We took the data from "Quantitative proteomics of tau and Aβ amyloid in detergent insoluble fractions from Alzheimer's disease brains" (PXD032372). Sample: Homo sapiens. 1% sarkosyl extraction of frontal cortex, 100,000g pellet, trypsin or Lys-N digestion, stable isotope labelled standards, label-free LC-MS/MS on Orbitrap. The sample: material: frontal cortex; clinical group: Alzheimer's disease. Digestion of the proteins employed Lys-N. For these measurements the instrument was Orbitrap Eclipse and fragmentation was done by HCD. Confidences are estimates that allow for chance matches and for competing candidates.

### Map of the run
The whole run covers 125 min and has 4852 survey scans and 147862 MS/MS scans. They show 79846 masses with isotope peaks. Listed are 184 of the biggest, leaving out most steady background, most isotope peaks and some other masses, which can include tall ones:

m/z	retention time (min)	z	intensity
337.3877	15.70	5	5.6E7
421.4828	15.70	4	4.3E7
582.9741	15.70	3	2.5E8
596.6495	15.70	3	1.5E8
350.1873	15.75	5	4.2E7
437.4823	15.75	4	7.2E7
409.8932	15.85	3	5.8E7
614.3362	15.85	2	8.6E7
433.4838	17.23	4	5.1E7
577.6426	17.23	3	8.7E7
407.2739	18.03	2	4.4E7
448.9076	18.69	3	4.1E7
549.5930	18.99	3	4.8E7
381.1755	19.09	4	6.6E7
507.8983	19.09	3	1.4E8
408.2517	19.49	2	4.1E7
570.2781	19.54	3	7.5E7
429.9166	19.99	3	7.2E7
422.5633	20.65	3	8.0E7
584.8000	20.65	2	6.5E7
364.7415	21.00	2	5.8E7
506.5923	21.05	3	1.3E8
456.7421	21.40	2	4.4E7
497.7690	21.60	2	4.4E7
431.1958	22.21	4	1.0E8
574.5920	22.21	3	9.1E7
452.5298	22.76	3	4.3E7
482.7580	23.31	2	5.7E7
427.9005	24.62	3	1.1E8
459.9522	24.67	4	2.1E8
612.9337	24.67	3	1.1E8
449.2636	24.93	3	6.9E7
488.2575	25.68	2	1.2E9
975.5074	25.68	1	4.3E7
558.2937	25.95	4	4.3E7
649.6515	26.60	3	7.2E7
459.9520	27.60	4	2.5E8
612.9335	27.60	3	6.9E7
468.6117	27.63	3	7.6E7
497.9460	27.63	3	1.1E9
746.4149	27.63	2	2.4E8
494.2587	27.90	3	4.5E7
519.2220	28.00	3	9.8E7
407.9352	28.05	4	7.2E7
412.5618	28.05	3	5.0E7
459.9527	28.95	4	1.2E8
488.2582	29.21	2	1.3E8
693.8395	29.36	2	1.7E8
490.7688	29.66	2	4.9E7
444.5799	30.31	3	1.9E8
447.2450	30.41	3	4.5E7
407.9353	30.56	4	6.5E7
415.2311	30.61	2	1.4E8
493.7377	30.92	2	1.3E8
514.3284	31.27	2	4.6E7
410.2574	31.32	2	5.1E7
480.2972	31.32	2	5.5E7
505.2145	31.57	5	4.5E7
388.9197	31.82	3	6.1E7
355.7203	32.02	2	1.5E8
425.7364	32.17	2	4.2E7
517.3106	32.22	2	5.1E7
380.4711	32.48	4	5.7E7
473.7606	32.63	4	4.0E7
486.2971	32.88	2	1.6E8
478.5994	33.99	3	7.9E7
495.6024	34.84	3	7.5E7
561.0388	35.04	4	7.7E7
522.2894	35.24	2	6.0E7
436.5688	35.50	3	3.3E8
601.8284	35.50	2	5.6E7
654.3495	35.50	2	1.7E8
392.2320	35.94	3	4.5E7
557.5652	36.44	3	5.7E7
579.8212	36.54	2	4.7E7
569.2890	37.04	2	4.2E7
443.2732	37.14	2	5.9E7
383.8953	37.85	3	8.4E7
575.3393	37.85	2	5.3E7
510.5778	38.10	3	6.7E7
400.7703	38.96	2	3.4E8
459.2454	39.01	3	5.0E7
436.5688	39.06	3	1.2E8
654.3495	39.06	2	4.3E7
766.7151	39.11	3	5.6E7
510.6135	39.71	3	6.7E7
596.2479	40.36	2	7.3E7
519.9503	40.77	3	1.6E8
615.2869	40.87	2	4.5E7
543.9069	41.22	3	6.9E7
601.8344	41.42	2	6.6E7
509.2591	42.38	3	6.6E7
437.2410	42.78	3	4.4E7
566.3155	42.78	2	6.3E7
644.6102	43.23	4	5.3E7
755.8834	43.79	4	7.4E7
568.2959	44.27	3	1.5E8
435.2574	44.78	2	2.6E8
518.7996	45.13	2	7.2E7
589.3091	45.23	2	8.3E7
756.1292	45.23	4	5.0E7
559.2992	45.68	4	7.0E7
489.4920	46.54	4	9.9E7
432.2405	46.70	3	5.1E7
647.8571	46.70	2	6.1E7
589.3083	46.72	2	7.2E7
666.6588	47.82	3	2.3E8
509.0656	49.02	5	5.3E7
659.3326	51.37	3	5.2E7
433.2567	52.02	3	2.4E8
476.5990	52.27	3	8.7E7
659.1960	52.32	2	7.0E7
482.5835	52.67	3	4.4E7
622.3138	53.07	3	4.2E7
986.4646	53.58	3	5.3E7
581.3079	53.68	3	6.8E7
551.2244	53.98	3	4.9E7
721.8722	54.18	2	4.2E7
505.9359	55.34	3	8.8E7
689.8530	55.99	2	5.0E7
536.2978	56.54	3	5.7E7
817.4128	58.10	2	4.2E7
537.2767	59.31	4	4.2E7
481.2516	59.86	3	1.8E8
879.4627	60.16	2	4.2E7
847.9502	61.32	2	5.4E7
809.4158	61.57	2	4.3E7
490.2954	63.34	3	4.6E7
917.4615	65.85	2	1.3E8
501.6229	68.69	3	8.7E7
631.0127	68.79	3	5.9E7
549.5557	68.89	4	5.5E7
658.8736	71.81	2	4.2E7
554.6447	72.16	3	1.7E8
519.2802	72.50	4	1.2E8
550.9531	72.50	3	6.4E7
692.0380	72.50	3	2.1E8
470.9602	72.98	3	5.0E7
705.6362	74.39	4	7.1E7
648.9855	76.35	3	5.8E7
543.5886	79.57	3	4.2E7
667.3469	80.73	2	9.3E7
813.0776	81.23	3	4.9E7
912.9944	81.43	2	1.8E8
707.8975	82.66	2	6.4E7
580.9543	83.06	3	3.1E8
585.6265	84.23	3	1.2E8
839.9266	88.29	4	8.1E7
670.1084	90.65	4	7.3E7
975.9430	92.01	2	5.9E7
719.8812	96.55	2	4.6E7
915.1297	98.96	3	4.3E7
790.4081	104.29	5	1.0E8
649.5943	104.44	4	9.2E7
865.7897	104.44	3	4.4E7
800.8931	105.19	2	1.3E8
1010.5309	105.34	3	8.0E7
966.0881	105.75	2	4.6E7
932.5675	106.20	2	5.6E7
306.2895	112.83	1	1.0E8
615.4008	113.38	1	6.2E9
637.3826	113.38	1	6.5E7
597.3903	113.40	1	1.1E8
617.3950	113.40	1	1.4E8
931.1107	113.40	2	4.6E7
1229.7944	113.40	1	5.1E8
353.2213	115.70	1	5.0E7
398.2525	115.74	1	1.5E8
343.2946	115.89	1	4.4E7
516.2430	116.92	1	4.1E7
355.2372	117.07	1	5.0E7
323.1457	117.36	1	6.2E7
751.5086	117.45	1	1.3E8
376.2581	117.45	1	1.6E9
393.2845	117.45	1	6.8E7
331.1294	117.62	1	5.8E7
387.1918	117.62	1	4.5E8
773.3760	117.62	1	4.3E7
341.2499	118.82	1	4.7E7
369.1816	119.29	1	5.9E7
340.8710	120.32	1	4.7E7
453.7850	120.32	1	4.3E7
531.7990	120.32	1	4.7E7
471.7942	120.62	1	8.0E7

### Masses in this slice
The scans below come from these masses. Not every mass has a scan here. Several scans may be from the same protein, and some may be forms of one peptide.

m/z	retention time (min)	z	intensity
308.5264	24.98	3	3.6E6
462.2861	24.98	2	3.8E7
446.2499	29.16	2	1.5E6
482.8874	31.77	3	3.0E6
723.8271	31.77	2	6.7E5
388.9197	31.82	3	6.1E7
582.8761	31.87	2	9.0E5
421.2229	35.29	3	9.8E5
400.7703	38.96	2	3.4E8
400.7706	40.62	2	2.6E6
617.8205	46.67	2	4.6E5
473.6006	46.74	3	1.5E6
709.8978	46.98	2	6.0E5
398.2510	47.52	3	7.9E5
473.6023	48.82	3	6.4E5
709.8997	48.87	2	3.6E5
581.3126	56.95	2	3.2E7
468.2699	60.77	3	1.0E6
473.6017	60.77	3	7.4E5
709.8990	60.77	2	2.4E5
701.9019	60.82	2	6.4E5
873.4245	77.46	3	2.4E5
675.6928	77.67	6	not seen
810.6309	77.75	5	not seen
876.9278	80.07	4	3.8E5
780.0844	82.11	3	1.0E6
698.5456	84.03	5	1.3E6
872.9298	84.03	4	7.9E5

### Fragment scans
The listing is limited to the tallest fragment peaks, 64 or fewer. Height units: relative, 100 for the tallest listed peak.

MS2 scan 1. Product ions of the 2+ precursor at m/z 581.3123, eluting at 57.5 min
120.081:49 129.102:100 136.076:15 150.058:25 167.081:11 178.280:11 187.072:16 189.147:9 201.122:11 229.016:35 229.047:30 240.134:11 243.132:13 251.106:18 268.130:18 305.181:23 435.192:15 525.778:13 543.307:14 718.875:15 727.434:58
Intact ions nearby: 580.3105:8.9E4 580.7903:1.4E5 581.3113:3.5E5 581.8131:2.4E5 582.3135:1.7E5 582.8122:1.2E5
Peak labels: {"150.058": "y1 +M", "251.106": "y2 +T", "435.192": "y4 +PS", "543.307": "b5", "727.434": "b7 +LA", "240.134": "b2-H2O"}
Proposed peptide: KEITALAPSTM
Assignment confidence: 90%

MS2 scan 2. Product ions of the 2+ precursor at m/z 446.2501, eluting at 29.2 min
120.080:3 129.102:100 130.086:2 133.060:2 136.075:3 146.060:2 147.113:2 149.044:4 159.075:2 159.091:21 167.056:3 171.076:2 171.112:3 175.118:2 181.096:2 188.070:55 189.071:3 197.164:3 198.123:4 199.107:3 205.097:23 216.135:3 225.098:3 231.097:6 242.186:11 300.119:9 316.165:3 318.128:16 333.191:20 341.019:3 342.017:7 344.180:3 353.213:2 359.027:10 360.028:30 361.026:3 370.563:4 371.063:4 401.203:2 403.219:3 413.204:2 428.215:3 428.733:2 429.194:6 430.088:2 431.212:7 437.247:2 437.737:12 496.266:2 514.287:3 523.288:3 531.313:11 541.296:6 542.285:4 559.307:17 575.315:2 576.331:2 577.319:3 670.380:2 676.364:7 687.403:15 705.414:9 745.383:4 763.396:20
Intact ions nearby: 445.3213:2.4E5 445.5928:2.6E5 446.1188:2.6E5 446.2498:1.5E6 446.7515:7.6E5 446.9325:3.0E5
Peak labels: {"205.097": "y1 +W", "333.191": "y2 +K", "575.315": "y4 +EI", "676.364": "y5 +T", "763.396": "y6 +S", "216.135": "b2 +KS", "559.307": "b5 +TEI", "687.403": "b6 +K", "316.165": "y2-NH3", "745.383": "y6-H2O", "198.123": "b2-H2O", "199.107": "b2-NH3", "428.215": "b4-H2O", "429.194": "b4-NH3", "541.296": "b5-H2O", "542.285": "b5-NH3", "670.380": "b6-NH3", "531.313": "a5", "437.247": "p-H2O²⁺", "437.737": "p-NH3²⁺", "300.119": "int STE-H2O", "318.128": "int STE", "344.180": "int TEI", "431.212": "int STEI", "159.091": "imm(W)"}
Proposed peptide: KSTEIKW
Assignment confidence: 95%

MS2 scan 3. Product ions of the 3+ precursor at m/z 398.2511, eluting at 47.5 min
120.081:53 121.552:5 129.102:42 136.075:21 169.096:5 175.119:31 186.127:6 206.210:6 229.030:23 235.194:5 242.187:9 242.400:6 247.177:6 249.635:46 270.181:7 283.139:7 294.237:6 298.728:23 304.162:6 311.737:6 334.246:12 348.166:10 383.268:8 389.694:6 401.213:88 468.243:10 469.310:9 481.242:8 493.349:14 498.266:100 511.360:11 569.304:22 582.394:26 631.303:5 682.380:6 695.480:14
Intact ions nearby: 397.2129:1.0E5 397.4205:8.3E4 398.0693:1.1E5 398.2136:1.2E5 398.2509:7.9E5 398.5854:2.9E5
Peak labels: {"175.119": "y1 +R", "304.162": "y2 +E", "401.213": "y3 +P", "498.266": "y4 +P", "249.635": "y4²⁺", "569.304": "y5 +A", "682.380": "y6 +I", "270.181": "b2 +(fo)-KI", "511.360": "b4 +KI", "695.480": "b6 +IA", "481.242": "y4-NH3", "493.349": "b4-H2O", "247.177": "b4-H2O²⁺", "129.102": "a1", "242.187": "a2", "169.096": "int AP"}
Proposed peptide: (fo)-KIKIIAPPER
Assignment confidence: 30%
Other contenders: KIK(fo)IIAPPER 10%

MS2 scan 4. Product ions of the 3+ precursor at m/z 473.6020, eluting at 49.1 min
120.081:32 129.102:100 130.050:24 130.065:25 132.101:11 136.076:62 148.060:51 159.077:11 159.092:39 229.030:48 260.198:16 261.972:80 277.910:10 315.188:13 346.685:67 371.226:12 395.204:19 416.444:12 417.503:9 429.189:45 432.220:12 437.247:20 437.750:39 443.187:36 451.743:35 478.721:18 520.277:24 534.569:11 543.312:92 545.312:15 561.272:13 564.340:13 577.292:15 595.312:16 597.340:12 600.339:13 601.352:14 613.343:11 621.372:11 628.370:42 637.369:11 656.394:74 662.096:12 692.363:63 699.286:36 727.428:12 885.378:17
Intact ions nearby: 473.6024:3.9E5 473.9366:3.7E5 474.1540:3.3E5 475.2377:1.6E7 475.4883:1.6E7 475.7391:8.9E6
Relative to scan 1, this peptide measures about 257.17 Da heavier. Shared peaks include that scan's b5 and b7. Moved by the same mass: that scan's y4 to 692.363 (y6 here).
Peak labels: {"132.101": "y1 +I", "260.198": "y2 +K", "595.312": "y5 +STM(ox)", "692.363": "y6 +P", "346.685": "y6²⁺", "371.226": "b3 +KEI", "543.312": "b5 +TA", "656.394": "b6 +L", "727.428": "b7 +A", "577.292": "y5-H2O", "561.272": "int PSTM(ox)K"}
Proposed peptide: KEITALAPSTM(ox)KI
Assignment confidence: 99%

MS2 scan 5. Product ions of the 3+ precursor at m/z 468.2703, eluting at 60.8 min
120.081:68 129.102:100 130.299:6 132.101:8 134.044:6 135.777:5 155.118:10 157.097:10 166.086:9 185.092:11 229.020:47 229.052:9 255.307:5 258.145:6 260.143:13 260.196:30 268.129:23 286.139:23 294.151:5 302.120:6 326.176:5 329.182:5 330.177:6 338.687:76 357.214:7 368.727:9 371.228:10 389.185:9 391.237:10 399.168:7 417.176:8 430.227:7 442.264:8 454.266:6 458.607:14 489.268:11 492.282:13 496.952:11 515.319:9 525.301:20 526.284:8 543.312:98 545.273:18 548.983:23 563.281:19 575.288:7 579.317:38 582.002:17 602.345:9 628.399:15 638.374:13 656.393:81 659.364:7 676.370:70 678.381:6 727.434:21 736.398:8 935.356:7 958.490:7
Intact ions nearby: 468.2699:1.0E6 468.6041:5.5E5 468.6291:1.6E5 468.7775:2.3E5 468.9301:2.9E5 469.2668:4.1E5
Against scan 4, the neutral mass is about 16.00 Da lighter. Shared peaks include that scan's b3, b5, b6, b7, y1 and y2. Shifted by that mass, divided by the ion's charge: that scan's y5 to 579.317, y6 to 676.370, y6²⁺ to 338.687.
Peak labels: {"132.101": "y1 +I", "260.196": "y2 +K", "391.237": "y3 +M", "492.282": "y4 +T", "579.317": "y5 +S", "676.370": "y6 +P", "338.687": "y6²⁺", "258.145": "b2 +KE", "371.228": "b3 +I", "543.312": "b5 +TA", "656.393": "b6 +L", "727.434": "b7 +A", "330.177": "y6-NH3²⁺", "454.266": "b4-H2O", "525.301": "b5-H2O", "526.284": "b5-NH3", "515.319": "a5", "628.399": "a6", "157.097": "int PS-CO", "185.092": "int PS", "260.143": "int MK", "268.129": "int PST-H2O", "286.139": "int PST", "357.214": "int TALA", "417.176": "int PSTM", "545.273": "int PSTMK"}
Proposed peptide: KEITALAPSTMKI
Assignment confidence: 99%

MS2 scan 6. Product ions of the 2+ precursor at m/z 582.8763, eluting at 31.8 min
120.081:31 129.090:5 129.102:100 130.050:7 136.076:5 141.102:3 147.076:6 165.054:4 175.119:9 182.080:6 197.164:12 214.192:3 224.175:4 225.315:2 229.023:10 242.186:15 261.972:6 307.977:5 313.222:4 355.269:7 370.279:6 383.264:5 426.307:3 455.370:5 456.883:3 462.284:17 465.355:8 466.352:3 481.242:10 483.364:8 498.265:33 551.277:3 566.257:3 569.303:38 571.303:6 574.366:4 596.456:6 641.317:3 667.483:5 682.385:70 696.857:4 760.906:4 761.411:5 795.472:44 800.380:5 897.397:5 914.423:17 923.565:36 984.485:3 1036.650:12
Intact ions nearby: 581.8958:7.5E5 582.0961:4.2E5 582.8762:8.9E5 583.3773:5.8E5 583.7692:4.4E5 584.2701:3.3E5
Peak labels: {"175.119": "y1 +R", "498.265": "y4 +PPE", "569.303": "y5 +A", "682.385": "y6 +I", "795.472": "y7 +I", "923.565": "y8 +K", "462.284": "y8²⁺", "1036.650": "y9 +I", "242.186": "b2 +KI", "370.279": "b3 +K", "483.364": "b4 +I", "667.483": "b6 +IA", "481.242": "y4-NH3", "224.175": "b2-H2O", "465.355": "b4-H2O", "214.192": "a2", "455.370": "a4", "574.366": "p-NH3²⁺", "355.269": "int IKI", "426.307": "int KIIA"}
Proposed peptide: KIKIIAPPER
Assignment confidence: 99%

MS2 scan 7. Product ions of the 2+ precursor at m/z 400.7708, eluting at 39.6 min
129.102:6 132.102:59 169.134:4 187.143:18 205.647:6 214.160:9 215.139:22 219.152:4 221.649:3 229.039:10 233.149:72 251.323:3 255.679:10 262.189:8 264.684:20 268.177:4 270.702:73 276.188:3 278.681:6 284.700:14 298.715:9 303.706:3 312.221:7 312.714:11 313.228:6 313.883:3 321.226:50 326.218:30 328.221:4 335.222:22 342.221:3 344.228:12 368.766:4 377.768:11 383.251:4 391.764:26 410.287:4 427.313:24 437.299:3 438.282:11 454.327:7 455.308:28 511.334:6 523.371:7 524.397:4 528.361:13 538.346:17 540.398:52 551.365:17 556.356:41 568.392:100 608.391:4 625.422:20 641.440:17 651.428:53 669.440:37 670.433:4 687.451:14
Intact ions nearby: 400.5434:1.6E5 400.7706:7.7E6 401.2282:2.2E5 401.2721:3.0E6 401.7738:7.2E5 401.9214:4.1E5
Peak labels: {"132.102": "y1 +L", "233.149": "y2 +T", "342.221": "b3 +KRG", "455.308": "b4 +I", "568.392": "b5 +L", "284.700": "b5²⁺", "669.440": "b6 +T", "335.222": "b6²⁺", "215.139": "y2-H2O", "328.221": "y3-H2O", "268.177": "b2-NH3", "437.299": "b4-H2O", "438.282": "b4-NH3", "219.152": "b4-H2O²⁺", "551.365": "b5-NH3", "276.188": "b5-NH3²⁺", "651.428": "b6-H2O", "326.218": "b6-H2O²⁺", "427.313": "a4", "540.398": "a5", "641.440": "a6", "391.764": "p-H2O²⁺"}
Proposed peptide: KRGILTL
Assignment confidence: 60%
Other contenders: KRVALTI 5%

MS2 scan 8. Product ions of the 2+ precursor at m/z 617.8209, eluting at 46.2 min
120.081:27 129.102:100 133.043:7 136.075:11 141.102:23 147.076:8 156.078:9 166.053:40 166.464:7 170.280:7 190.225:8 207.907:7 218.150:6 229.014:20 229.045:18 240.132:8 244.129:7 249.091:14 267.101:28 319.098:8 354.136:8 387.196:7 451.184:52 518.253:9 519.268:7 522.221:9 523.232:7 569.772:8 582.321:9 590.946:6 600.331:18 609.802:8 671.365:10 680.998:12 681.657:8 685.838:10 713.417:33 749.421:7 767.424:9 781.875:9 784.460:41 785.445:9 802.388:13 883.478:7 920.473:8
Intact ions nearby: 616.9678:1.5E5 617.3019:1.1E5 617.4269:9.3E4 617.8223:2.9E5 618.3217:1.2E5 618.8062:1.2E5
Peak labels: {"166.053": "y1 +M(ox)", "267.101": "y2 +T", "354.136": "y3 +S", "451.184": "y4 +P", "522.221": "y5 +A", "920.473": "y9", "600.331": "b5", "713.417": "b6 +L", "784.460": "b7 +A", "249.091": "y2-H2O", "582.321": "b5-H2O", "767.424": "b7-NH3"}
Proposed peptide: KE(cam)ITALAPSTM(ox)
Assignment confidence: 55%
Other contenders: (cam)-KEITALAPSTM(ox) 15%

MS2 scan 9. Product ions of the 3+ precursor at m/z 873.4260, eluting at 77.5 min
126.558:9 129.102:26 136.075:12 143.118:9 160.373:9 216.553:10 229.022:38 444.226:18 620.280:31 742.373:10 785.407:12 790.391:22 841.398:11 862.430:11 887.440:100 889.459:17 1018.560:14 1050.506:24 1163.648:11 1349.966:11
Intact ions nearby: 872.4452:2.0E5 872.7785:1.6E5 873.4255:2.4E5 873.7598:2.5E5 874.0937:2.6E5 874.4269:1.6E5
Peak labels: {"620.280": "y5", "790.391": "y7 +GI", "887.440": "y8 +P", "444.226": "y8²⁺", "1050.506": "y9 +Y", "1018.560": "b9", "136.075": "imm(Y)"}
Proposed peptide: KDLYANTVLSGGTTM(ox)YPGIADRMQ
Assignment confidence: 60%

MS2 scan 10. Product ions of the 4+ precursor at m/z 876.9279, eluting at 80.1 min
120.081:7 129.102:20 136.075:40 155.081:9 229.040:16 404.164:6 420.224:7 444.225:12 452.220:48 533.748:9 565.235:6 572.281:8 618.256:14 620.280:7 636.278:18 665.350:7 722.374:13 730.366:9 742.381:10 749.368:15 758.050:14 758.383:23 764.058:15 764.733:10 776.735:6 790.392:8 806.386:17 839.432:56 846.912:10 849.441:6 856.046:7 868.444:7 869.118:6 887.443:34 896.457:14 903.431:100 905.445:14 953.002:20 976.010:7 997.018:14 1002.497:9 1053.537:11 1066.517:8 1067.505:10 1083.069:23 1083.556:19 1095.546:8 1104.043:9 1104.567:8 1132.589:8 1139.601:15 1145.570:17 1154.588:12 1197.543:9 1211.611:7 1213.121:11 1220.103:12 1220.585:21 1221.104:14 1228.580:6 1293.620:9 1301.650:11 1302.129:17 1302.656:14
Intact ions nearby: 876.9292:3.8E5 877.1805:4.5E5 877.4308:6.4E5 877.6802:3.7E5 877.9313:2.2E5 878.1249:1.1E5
Peak labels: {"565.235": "y4", "636.278": "y5 +A", "749.368": "y6 +I", "806.386": "y7 +G", "903.431": "y8 +P", "452.220": "y8²⁺", "1066.517": "y9 +Y", "533.748": "y9²⁺", "1197.543": "y10 +M", "404.164": "b3 +KC(cam)D", "618.256": "b5 +VD", "887.443": "b7 +IR", "444.225": "b7²⁺", "846.912": "b14²⁺", "896.457": "b15²⁺ +V", "953.002": "b16²⁺ +L", "1053.537": "b19²⁺ +SGG", "1104.043": "b20²⁺ +T", "1154.588": "b21²⁺ +T", "1220.103": "b22²⁺ +M", "1301.650": "b23²⁺ +Y", "572.281": "y5-CH4SO", "742.381": "y7-CH4SO", "420.224": "y8-CH4SO²⁺", "1002.497": "y9-CH4SO", "730.366": "b12-H2O²⁺", "1095.546": "b20-NH3²⁺", "1145.570": "b21-H2O²⁺", "1211.611": "b22-NH3²⁺", "155.081": "int PG", "136.075": "imm(Y)"}
Proposed peptide: KC(cam)DVDIRKDLYANTVLSGGTTMYPGIADRM(ox)Q
Assignment confidence: 99%

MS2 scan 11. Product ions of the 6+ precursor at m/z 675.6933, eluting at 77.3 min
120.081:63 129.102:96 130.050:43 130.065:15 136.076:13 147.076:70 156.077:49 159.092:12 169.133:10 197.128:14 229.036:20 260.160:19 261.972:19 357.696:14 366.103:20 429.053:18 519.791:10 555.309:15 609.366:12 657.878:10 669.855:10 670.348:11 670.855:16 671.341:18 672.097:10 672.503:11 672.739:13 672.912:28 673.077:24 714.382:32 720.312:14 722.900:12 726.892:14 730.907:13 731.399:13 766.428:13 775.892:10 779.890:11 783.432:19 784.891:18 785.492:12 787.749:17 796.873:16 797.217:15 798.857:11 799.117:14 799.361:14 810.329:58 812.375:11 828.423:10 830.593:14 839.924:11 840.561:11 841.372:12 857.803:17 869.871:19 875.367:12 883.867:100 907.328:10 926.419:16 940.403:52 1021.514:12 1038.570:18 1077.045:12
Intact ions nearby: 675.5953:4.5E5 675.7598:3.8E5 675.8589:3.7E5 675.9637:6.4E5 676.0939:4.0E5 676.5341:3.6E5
Peak labels: {"714.382": "y6", "357.696": "y6²⁺", "828.423": "y7 +N", "1038.570": "y9 +PL", "519.791": "y9²⁺", "555.309": "y10²⁺ +A", "670.348": "y12²⁺ +TE", "726.892": "y13²⁺ +L", "783.432": "y14²⁺ +L", "130.050": "y1-H2O", "120.081": "imm(F)", "136.076": "imm(Y)", "159.092": "imm(W)", "670.855": "y12²⁺ 13C"}
Proposed peptide: KIWHHTFYNELRVAPEEHPVLLTEAPLNPKANRE
Assignment confidence: 60%

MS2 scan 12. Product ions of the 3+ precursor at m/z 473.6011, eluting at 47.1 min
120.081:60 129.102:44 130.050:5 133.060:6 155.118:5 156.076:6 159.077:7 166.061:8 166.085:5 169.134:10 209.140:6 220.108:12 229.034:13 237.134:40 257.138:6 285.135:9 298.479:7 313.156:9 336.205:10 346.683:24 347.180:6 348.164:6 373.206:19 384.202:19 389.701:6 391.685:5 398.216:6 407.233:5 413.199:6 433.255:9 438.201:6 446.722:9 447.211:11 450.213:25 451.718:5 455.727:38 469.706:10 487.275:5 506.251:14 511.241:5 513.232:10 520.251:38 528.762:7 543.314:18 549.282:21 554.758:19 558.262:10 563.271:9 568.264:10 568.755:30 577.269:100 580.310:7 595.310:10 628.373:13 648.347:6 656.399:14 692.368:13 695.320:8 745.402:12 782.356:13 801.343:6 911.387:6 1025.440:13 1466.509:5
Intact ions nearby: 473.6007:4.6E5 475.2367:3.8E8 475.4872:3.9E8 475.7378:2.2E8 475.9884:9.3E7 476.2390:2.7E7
The same precursor as scan 4, but 2 min earlier. Recurring here: scan 4's b5, b6, y5, y6 and y6²⁺.
Peak labels: {"407.233": "y3 +M(ox)KI", "595.310": "y5 +ST", "692.368": "y6 +P", "346.683": "y6²⁺", "543.314": "b5", "656.399": "b6 +L", "580.310": "b11²⁺", "745.402": "y7-H2O", "373.206": "y7-H2O²⁺"}
Proposed peptide: KEITALAPSTM(ox)KI
Assignment confidence: 90%

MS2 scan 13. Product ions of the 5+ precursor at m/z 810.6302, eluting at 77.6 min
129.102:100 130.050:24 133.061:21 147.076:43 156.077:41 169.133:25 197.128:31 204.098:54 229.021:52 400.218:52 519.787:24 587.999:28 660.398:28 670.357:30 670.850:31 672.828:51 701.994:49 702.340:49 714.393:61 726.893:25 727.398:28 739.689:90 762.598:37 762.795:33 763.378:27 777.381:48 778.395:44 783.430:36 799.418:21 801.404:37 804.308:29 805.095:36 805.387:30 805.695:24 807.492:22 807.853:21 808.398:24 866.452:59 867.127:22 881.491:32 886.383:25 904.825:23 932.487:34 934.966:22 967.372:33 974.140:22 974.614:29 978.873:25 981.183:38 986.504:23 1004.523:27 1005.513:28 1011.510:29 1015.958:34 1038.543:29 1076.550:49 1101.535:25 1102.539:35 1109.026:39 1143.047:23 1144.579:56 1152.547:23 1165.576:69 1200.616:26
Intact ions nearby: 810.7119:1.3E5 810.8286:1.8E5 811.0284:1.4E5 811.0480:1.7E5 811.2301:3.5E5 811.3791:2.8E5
Peak labels: {"714.393": "y6", "519.787": "y9²⁺ +PLN", "670.357": "y12²⁺ +TEA", "726.893": "y13²⁺ +L", "783.430": "y14²⁺ +L", "881.491": "y16²⁺ +PV", "587.999": "y16³⁺", "1011.510": "b16²⁺", "1144.579": "b18²⁺ +EH", "763.378": "b18³⁺", "866.452": "b21³⁺ +PVL", "1004.523": "b25³⁺", "130.050": "y1-H2O", "932.487": "b7-H2O", "727.398": "y13²⁺ 13C"}
Proposed peptide: KIWHHTFYNELRVAPEEHPVLLTEAPLNPKANRE
Assignment confidence: 60%

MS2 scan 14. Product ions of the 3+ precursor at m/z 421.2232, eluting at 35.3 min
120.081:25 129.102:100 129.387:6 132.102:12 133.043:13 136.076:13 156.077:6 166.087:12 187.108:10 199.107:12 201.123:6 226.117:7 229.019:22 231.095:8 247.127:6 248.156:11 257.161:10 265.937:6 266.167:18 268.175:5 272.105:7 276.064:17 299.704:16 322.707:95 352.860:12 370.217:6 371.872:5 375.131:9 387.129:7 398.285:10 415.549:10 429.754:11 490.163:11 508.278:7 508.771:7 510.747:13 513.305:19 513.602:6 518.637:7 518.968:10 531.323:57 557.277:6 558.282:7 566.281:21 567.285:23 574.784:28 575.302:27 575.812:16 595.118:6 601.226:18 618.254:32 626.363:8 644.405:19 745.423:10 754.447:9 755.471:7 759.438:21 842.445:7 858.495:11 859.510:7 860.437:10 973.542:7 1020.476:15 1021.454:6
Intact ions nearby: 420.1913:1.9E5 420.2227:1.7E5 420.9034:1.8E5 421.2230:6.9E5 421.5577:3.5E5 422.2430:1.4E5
Peak labels: {"132.102": "y1 +L", "247.127": "y2 +D", "531.323": "y4 +RK", "266.167": "y4²⁺", "644.405": "y5 +I", "322.707": "y5²⁺", "759.438": "y6 +D", "858.495": "y7 +V", "429.754": "y7²⁺", "973.542": "y8 +D", "567.285": "y9²⁺ +C(cam)", "618.254": "b5", "508.278": "b8²⁺ +IRK", "513.305": "y4-H2O", "257.161": "y4-H2O²⁺", "558.282": "y9-H2O²⁺", "272.105": "b2-NH3", "387.129": "b3-NH3", "601.226": "b5-NH3", "557.277": "b9-NH3²⁺", "415.549": "p-NH3³⁺", "276.064": "int C(cam)D", "375.131": "int C(cam)DV", "398.285": "int IRK", "490.163": "int C(cam)DVD", "133.043": "imm(C(cam))"}
Proposed peptide: KC(cam)DVDIRKDL
Assignment confidence: 99%

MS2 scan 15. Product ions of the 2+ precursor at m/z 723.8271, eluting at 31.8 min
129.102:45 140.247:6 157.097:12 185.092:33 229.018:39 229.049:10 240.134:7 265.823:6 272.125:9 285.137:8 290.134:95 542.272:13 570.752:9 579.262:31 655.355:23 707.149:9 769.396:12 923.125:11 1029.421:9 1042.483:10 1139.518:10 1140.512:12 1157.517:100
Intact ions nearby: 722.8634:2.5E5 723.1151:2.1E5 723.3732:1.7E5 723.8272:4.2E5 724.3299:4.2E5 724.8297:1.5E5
Peak labels: {"290.134": "y3 +PSS", "542.272": "b4", "655.355": "b5 +L", "769.396": "b6 +N", "1042.483": "b9 +ESG", "1157.517": "b10 +D", "579.262": "b10²⁺", "272.125": "y3-H2O", "240.134": "b2-H2O", "1139.518": "b10-H2O", "570.752": "b10-NH3²⁺", "157.097": "int PS-CO", "185.092": "int PS", "1140.512": "b10-H2O 13C"}
Proposed peptide: KEFHLNESGDPSS
Assignment confidence: 90%

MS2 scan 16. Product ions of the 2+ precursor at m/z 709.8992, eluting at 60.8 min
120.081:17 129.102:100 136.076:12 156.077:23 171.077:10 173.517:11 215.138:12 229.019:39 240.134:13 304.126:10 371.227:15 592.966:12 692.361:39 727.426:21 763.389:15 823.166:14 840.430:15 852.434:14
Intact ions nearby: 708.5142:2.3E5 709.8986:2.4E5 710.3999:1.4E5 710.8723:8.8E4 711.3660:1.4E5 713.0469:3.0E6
The same neutral mass as scan 4, in a different charge state, but 12 min later. Shared peaks include scan 4's b3, b7 and y6.
Peak labels: {"692.361": "y6", "763.389": "y7 +A", "371.227": "b3 +KEI", "727.426": "b7", "240.134": "b2-H2O"}
Proposed peptide: KEITALAPSTM(ox)KI
Assignment confidence: 90%

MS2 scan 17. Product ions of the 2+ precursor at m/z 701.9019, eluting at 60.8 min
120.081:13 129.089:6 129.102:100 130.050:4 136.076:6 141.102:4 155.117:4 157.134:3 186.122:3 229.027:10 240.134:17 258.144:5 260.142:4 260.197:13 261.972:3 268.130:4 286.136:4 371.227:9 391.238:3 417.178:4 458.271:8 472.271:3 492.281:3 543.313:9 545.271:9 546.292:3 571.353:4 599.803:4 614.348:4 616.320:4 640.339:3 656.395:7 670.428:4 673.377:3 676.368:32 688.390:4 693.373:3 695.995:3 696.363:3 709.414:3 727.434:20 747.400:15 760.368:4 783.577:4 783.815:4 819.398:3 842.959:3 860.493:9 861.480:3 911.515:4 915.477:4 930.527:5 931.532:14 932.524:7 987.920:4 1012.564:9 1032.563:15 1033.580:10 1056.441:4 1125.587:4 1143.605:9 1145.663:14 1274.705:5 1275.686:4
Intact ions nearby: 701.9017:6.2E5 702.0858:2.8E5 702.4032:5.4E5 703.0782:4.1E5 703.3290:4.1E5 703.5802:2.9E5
Same neutral mass as scan 5, at another charge and at about the same time. The peaks in common include scan 5's b3, b5, b6, b7, y2, y3, y4 and y6.
Peak labels: {"260.197": "y2 +KI", "391.238": "y3 +M", "492.281": "y4 +T", "676.368": "y6 +PS", "747.400": "y7 +A", "860.493": "y8 +L", "931.532": "y9 +A", "1032.563": "y10 +T", "1145.663": "y11 +I", "1274.705": "y12 +E", "258.144": "b2 +KE", "371.227": "b3 +I", "472.271": "b4 +T", "543.313": "b5 +A", "656.395": "b6 +L", "727.434": "b7 +A", "911.515": "b9 +PS", "1012.564": "b10 +T", "1143.605": "b11 +M", "240.134": "b2-H2O", "709.414": "b7-H2O", "1125.587": "b11-H2O", "260.142": "int MK", "268.130": "int PST-H2O", "286.136": "int PST", "417.178": "int PSTM", "545.271": "int PSTMK"}
Proposed peptide: KEITALAPSTMKI
Assignment confidence: 99%

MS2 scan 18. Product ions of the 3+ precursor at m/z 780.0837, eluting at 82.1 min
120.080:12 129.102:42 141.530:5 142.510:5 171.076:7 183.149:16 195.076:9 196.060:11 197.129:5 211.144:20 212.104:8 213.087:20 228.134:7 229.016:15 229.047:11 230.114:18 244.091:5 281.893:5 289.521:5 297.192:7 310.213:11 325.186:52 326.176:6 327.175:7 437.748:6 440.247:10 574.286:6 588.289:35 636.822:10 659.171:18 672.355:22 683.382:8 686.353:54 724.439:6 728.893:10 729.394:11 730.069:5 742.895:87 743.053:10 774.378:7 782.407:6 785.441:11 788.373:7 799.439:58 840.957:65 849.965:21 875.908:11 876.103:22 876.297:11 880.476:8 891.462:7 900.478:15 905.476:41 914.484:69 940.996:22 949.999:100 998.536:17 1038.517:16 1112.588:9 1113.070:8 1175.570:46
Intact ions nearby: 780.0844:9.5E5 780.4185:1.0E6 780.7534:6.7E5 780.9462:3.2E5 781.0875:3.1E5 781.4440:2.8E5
Peak labels: {"230.114": "y2 +NP", "440.247": "y4 +PL", "1112.588": "y20²⁺", "244.091": "b2 +NE", "683.382": "b6", "1038.517": "b9 +PEE", "1175.570": "b10 +H", "588.289": "b10²⁺", "636.822": "b11²⁺ +P", "686.353": "b12²⁺ +V", "742.895": "b13²⁺ +L", "799.439": "b14²⁺ +L", "849.965": "b15²⁺ +T", "914.484": "b16²⁺ +E", "949.999": "b17²⁺ +A", "998.536": "b18²⁺ +P", "212.104": "y2-H2O", "213.087": "y2-NH3", "325.186": "y3-H2O", "326.176": "y3-NH3", "891.462": "b8-H2O", "840.957": "b15-H2O²⁺", "905.476": "b16-H2O²⁺", "940.996": "b17-H2O²⁺", "183.149": "int PL-CO", "197.129": "int PV", "211.144": "int PL", "228.134": "int LN", "310.213": "int PVL"}
Proposed peptide: NELRVAPEEHPVLLTEAPLNP
Assignment confidence: 99%

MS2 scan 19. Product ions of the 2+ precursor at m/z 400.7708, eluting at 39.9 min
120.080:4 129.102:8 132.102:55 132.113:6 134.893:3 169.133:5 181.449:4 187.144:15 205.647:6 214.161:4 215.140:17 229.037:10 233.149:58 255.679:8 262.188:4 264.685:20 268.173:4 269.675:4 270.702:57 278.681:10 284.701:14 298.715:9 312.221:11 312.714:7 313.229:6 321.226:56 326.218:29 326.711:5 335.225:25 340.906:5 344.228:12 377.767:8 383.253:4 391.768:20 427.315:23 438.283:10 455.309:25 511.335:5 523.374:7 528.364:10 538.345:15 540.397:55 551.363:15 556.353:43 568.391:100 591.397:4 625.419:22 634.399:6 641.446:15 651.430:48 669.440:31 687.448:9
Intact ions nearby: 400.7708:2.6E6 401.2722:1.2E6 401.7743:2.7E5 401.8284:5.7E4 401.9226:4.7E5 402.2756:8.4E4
Peak labels: {"132.102": "y1 +L", "233.149": "y2 +T", "455.309": "b4", "568.391": "b5 +L", "284.701": "b5²⁺", "669.440": "b6 +T", "335.225": "b6²⁺", "215.140": "y2-H2O", "268.173": "b2-NH3", "438.283": "b4-NH3", "551.363": "b5-NH3", "651.430": "b6-H2O", "326.218": "b6-H2O²⁺", "326.711": "b6-NH3²⁺", "427.315": "a4", "540.397": "a5", "641.446": "a6", "391.768": "p-H2O²⁺"}
Proposed peptide: KRGILTL
Assignment confidence: 25%
Other contenders: KRVALTI 5%

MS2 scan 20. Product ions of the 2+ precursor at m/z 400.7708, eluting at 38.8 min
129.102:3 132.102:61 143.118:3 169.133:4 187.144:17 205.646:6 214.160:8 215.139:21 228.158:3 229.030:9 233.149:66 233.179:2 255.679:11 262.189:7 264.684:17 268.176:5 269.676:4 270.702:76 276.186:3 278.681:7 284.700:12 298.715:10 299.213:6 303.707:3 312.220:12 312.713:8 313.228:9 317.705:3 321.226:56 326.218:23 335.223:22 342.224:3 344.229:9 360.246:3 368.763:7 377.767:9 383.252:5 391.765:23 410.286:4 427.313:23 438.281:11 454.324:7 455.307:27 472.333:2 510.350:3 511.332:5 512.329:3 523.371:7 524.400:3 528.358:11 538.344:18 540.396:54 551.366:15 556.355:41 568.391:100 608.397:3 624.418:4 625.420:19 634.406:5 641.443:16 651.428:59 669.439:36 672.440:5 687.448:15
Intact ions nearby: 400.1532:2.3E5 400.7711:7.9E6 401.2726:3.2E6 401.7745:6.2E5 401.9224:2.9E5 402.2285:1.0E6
Peak labels: {"132.102": "y1 +L", "233.149": "y2 +T", "672.440": "y6", "342.224": "b3 +KRG", "455.307": "b4 +I", "228.158": "b4²⁺", "568.391": "b5 +L", "284.700": "b5²⁺", "669.439": "b6 +T", "335.223": "b6²⁺", "215.139": "y2-H2O", "268.176": "b2-NH3", "438.281": "b4-NH3", "551.366": "b5-NH3", "276.186": "b5-NH3²⁺", "651.428": "b6-H2O", "326.218": "b6-H2O²⁺", "427.313": "a4", "540.396": "a5", "641.443": "a6", "391.765": "p-H2O²⁺"}
Proposed peptide: KRGILTL
Assignment confidence: 80%

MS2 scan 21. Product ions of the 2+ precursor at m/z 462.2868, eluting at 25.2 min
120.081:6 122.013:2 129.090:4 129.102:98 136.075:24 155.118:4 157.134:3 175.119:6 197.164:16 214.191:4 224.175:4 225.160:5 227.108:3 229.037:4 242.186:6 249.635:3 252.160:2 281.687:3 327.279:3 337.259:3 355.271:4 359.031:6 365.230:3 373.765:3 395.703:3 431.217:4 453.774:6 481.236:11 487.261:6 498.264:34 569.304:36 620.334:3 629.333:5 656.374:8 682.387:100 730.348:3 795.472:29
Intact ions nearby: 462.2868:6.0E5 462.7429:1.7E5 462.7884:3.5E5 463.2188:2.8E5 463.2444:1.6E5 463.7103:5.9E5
Against scan 6, this peptide measures about 241.18 Da lighter. The peaks in common include that scan's b2, y1, y4, y5, y6 and y7.
Peak labels: {"175.119": "y1 +R", "498.264": "y4 +PPE", "249.635": "y4²⁺", "569.304": "y5 +A", "682.387": "y6 +I", "795.472": "y7 +I", "242.186": "b2 +KI", "355.271": "b3 +I", "481.236": "y4-NH3", "224.175": "b2-H2O", "225.160": "b2-NH3", "337.259": "b3-H2O", "214.191": "a2", "327.279": "a3", "453.774": "p-NH3²⁺"}
Proposed peptide: KIIAPPER
Assignment confidence: 99%

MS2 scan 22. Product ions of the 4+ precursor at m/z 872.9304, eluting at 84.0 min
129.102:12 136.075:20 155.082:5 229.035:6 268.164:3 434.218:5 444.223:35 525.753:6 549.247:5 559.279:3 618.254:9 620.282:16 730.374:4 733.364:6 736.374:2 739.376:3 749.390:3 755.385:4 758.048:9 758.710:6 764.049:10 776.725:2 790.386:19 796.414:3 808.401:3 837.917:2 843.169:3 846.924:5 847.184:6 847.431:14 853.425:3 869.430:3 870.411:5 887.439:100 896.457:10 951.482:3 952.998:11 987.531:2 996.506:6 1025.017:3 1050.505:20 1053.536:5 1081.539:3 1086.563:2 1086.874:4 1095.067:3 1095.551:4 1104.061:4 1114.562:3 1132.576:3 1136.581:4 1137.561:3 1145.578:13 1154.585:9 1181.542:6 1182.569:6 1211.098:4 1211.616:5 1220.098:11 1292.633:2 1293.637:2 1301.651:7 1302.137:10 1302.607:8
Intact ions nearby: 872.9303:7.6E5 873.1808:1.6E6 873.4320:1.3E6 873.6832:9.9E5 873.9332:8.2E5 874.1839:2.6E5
Relative to scan 10, this peptide measures about 15.99 Da lighter. Recurring here: that scan's b7²⁺, b14²⁺, b15²⁺, b16²⁺, b19²⁺, b20²⁺, b21²⁺ and b22²⁺. Shifted by that mass: scan 10's y4 to 549.247, y5 to 620.282, y6 to 733.364, y7 to 790.386, y9 to 1050.505.
Peak labels: {"434.218": "y3 +RMQ", "549.247": "y4 +D", "620.282": "y5 +A", "733.364": "y6 +I", "790.386": "y7 +G", "1050.505": "y9 +YP", "525.753": "y9²⁺", "1181.542": "y10 +M", "618.254": "b5", "887.439": "b7 +IR", "444.223": "b7²⁺", "739.376": "b12²⁺", "846.924": "b14²⁺ +NT", "896.457": "b15²⁺ +V", "952.998": "b16²⁺ +L", "996.506": "b17²⁺ +S", "1025.017": "b18²⁺ +G", "1053.536": "b19²⁺ +G", "1104.061": "b20²⁺ +T", "736.374": "b20³⁺", "1154.585": "b21²⁺ +T", "1220.098": "b22²⁺ +M", "869.430": "b7-H2O", "870.411": "b7-NH3", "730.374": "b12-H2O²⁺", "837.917": "b14-H2O²⁺", "1095.551": "b20-NH3²⁺", "1145.578": "b21-H2O²⁺", "1211.098": "b22-H2O²⁺", "1292.633": "b23-H2O²⁺", "155.082": "int PG", "268.164": "int PGI", "136.075": "imm(Y)"}
Proposed peptide: KC(cam)DVDIRKDLYANTVLSGGTTMYPGIADRMQ
Assignment confidence: 99%

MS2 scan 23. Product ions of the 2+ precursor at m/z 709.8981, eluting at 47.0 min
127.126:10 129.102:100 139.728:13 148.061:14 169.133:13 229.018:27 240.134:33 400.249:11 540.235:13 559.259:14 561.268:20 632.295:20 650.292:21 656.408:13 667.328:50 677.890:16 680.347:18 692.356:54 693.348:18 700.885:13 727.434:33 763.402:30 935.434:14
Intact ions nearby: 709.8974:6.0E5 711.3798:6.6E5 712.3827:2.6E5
Same precursor as scan 16, but 14 min earlier. Recurring here: that scan's b7, y6 and y7.
Peak labels: {"692.356": "y6", "763.402": "y7 +A", "656.408": "b6", "727.434": "b7 +A", "240.134": "b2-H2O", "700.885": "p-H2O²⁺", "561.268": "int PSTM(ox)K"}
Proposed peptide: KEITALAPSTM(ox)KI
Assignment confidence: 60%

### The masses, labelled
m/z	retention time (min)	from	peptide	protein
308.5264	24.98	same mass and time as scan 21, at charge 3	KIIAPPER	ACTG1 (or a close relative)
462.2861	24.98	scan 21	KIIAPPER	ACTG1 (or a close relative)
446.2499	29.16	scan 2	KSTEIKW	SET
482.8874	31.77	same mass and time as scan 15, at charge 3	KEFHLNESGDPSS	SET (or a close relative)
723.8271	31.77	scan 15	KEFHLNESGDPSS	SET (or a close relative)
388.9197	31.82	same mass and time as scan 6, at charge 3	KIKIIAPPER	ACTG1 (or a close relative)
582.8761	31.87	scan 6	KIKIIAPPER	ACTG1 (or a close relative)
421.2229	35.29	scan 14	KC(cam)DVDIRKDL	ACTG1 (or a close relative)
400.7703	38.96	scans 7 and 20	KRGILTL (uncertain)	ACTG1 (or a close relative), if the peptide is right
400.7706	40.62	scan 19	KRGILTL (only a guess)	ACTG1 (or a close relative), if the peptide is right
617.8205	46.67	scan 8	KE(cam)ITALAPSTM(ox) (uncertain)	ACTG1 (or a close relative), if the peptide is right
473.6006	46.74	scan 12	KEITALAPSTM(ox)KI	ACTG1 (or a close relative)
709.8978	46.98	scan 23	KEITALAPSTM(ox)KI (uncertain)	ACTG1 (or a close relative), if the peptide is right
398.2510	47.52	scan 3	(fo)-KIKIIAPPER (only a guess)	ACTG1 (or a close relative), if the peptide is right
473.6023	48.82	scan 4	KEITALAPSTM(ox)KI	ACTG1 (or a close relative)
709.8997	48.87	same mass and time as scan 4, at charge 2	KEITALAPSTM(ox)KI	ACTG1 (or a close relative)
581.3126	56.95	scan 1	KEITALAPSTM	ACTG1 (or a close relative)
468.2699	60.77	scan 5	KEITALAPSTMKI	ACTG1 (or a close relative)
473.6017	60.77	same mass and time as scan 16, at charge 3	KEITALAPSTM(ox)KI	ACTG1 (or a close relative)
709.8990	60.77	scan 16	KEITALAPSTM(ox)KI	ACTG1 (or a close relative)
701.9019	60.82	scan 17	KEITALAPSTMKI	ACTG1 (or a close relative)
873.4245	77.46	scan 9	KDLYANTVLSGGTTM(ox)YPGIADRMQ (uncertain)	ACTG1 (or a close relative), if the peptide is right
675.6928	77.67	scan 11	KIWHHTFYNELRVAPEEHPVLLTEAPLNPKANRE (uncertain)	ACTG1 (or a close relative), if the peptide is right
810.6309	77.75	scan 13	KIWHHTFYNELRVAPEEHPVLLTEAPLNPKANRE (uncertain)	ACTG1 (or a close relative), if the peptide is right
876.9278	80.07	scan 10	KC(cam)DVDIRKDLYANTVLSGGTTMYPGIADRM(ox)Q	ACTG1 (or a close relative)
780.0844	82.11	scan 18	NELRVAPEEHPVLLTEAPLNP	ACTG1 (or a close relative)
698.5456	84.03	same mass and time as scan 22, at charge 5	KC(cam)DVDIRKDLYANTVLSGGTTMYPGIADRMQ	ACTG1 (or a close relative)
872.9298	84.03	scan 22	KC(cam)DVDIRKDLYANTVLSGGTTMYPGIADRMQ	ACTG1 (or a close relative)

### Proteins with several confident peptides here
- Scans 1, 4, 5, 6, 10, 12, 14, 16, 17, 18, 21 and 22: 7 peptides of Actin, cytoplasmic 2 (ACTG1, P63261). These scans cover residues 92-112 and 284-335 of its 375 residues. Each could also come from a close relative. Scans 3, 7, 8, 9, 11, 13, 19, 20 and 23 may belong here too.
- Scans 2 and 15: 2 peptides of Protein SET (SET, Q01105). These scans cover residues 154-173 of its 290 residues. 1 of the peptides could also come from a close relative.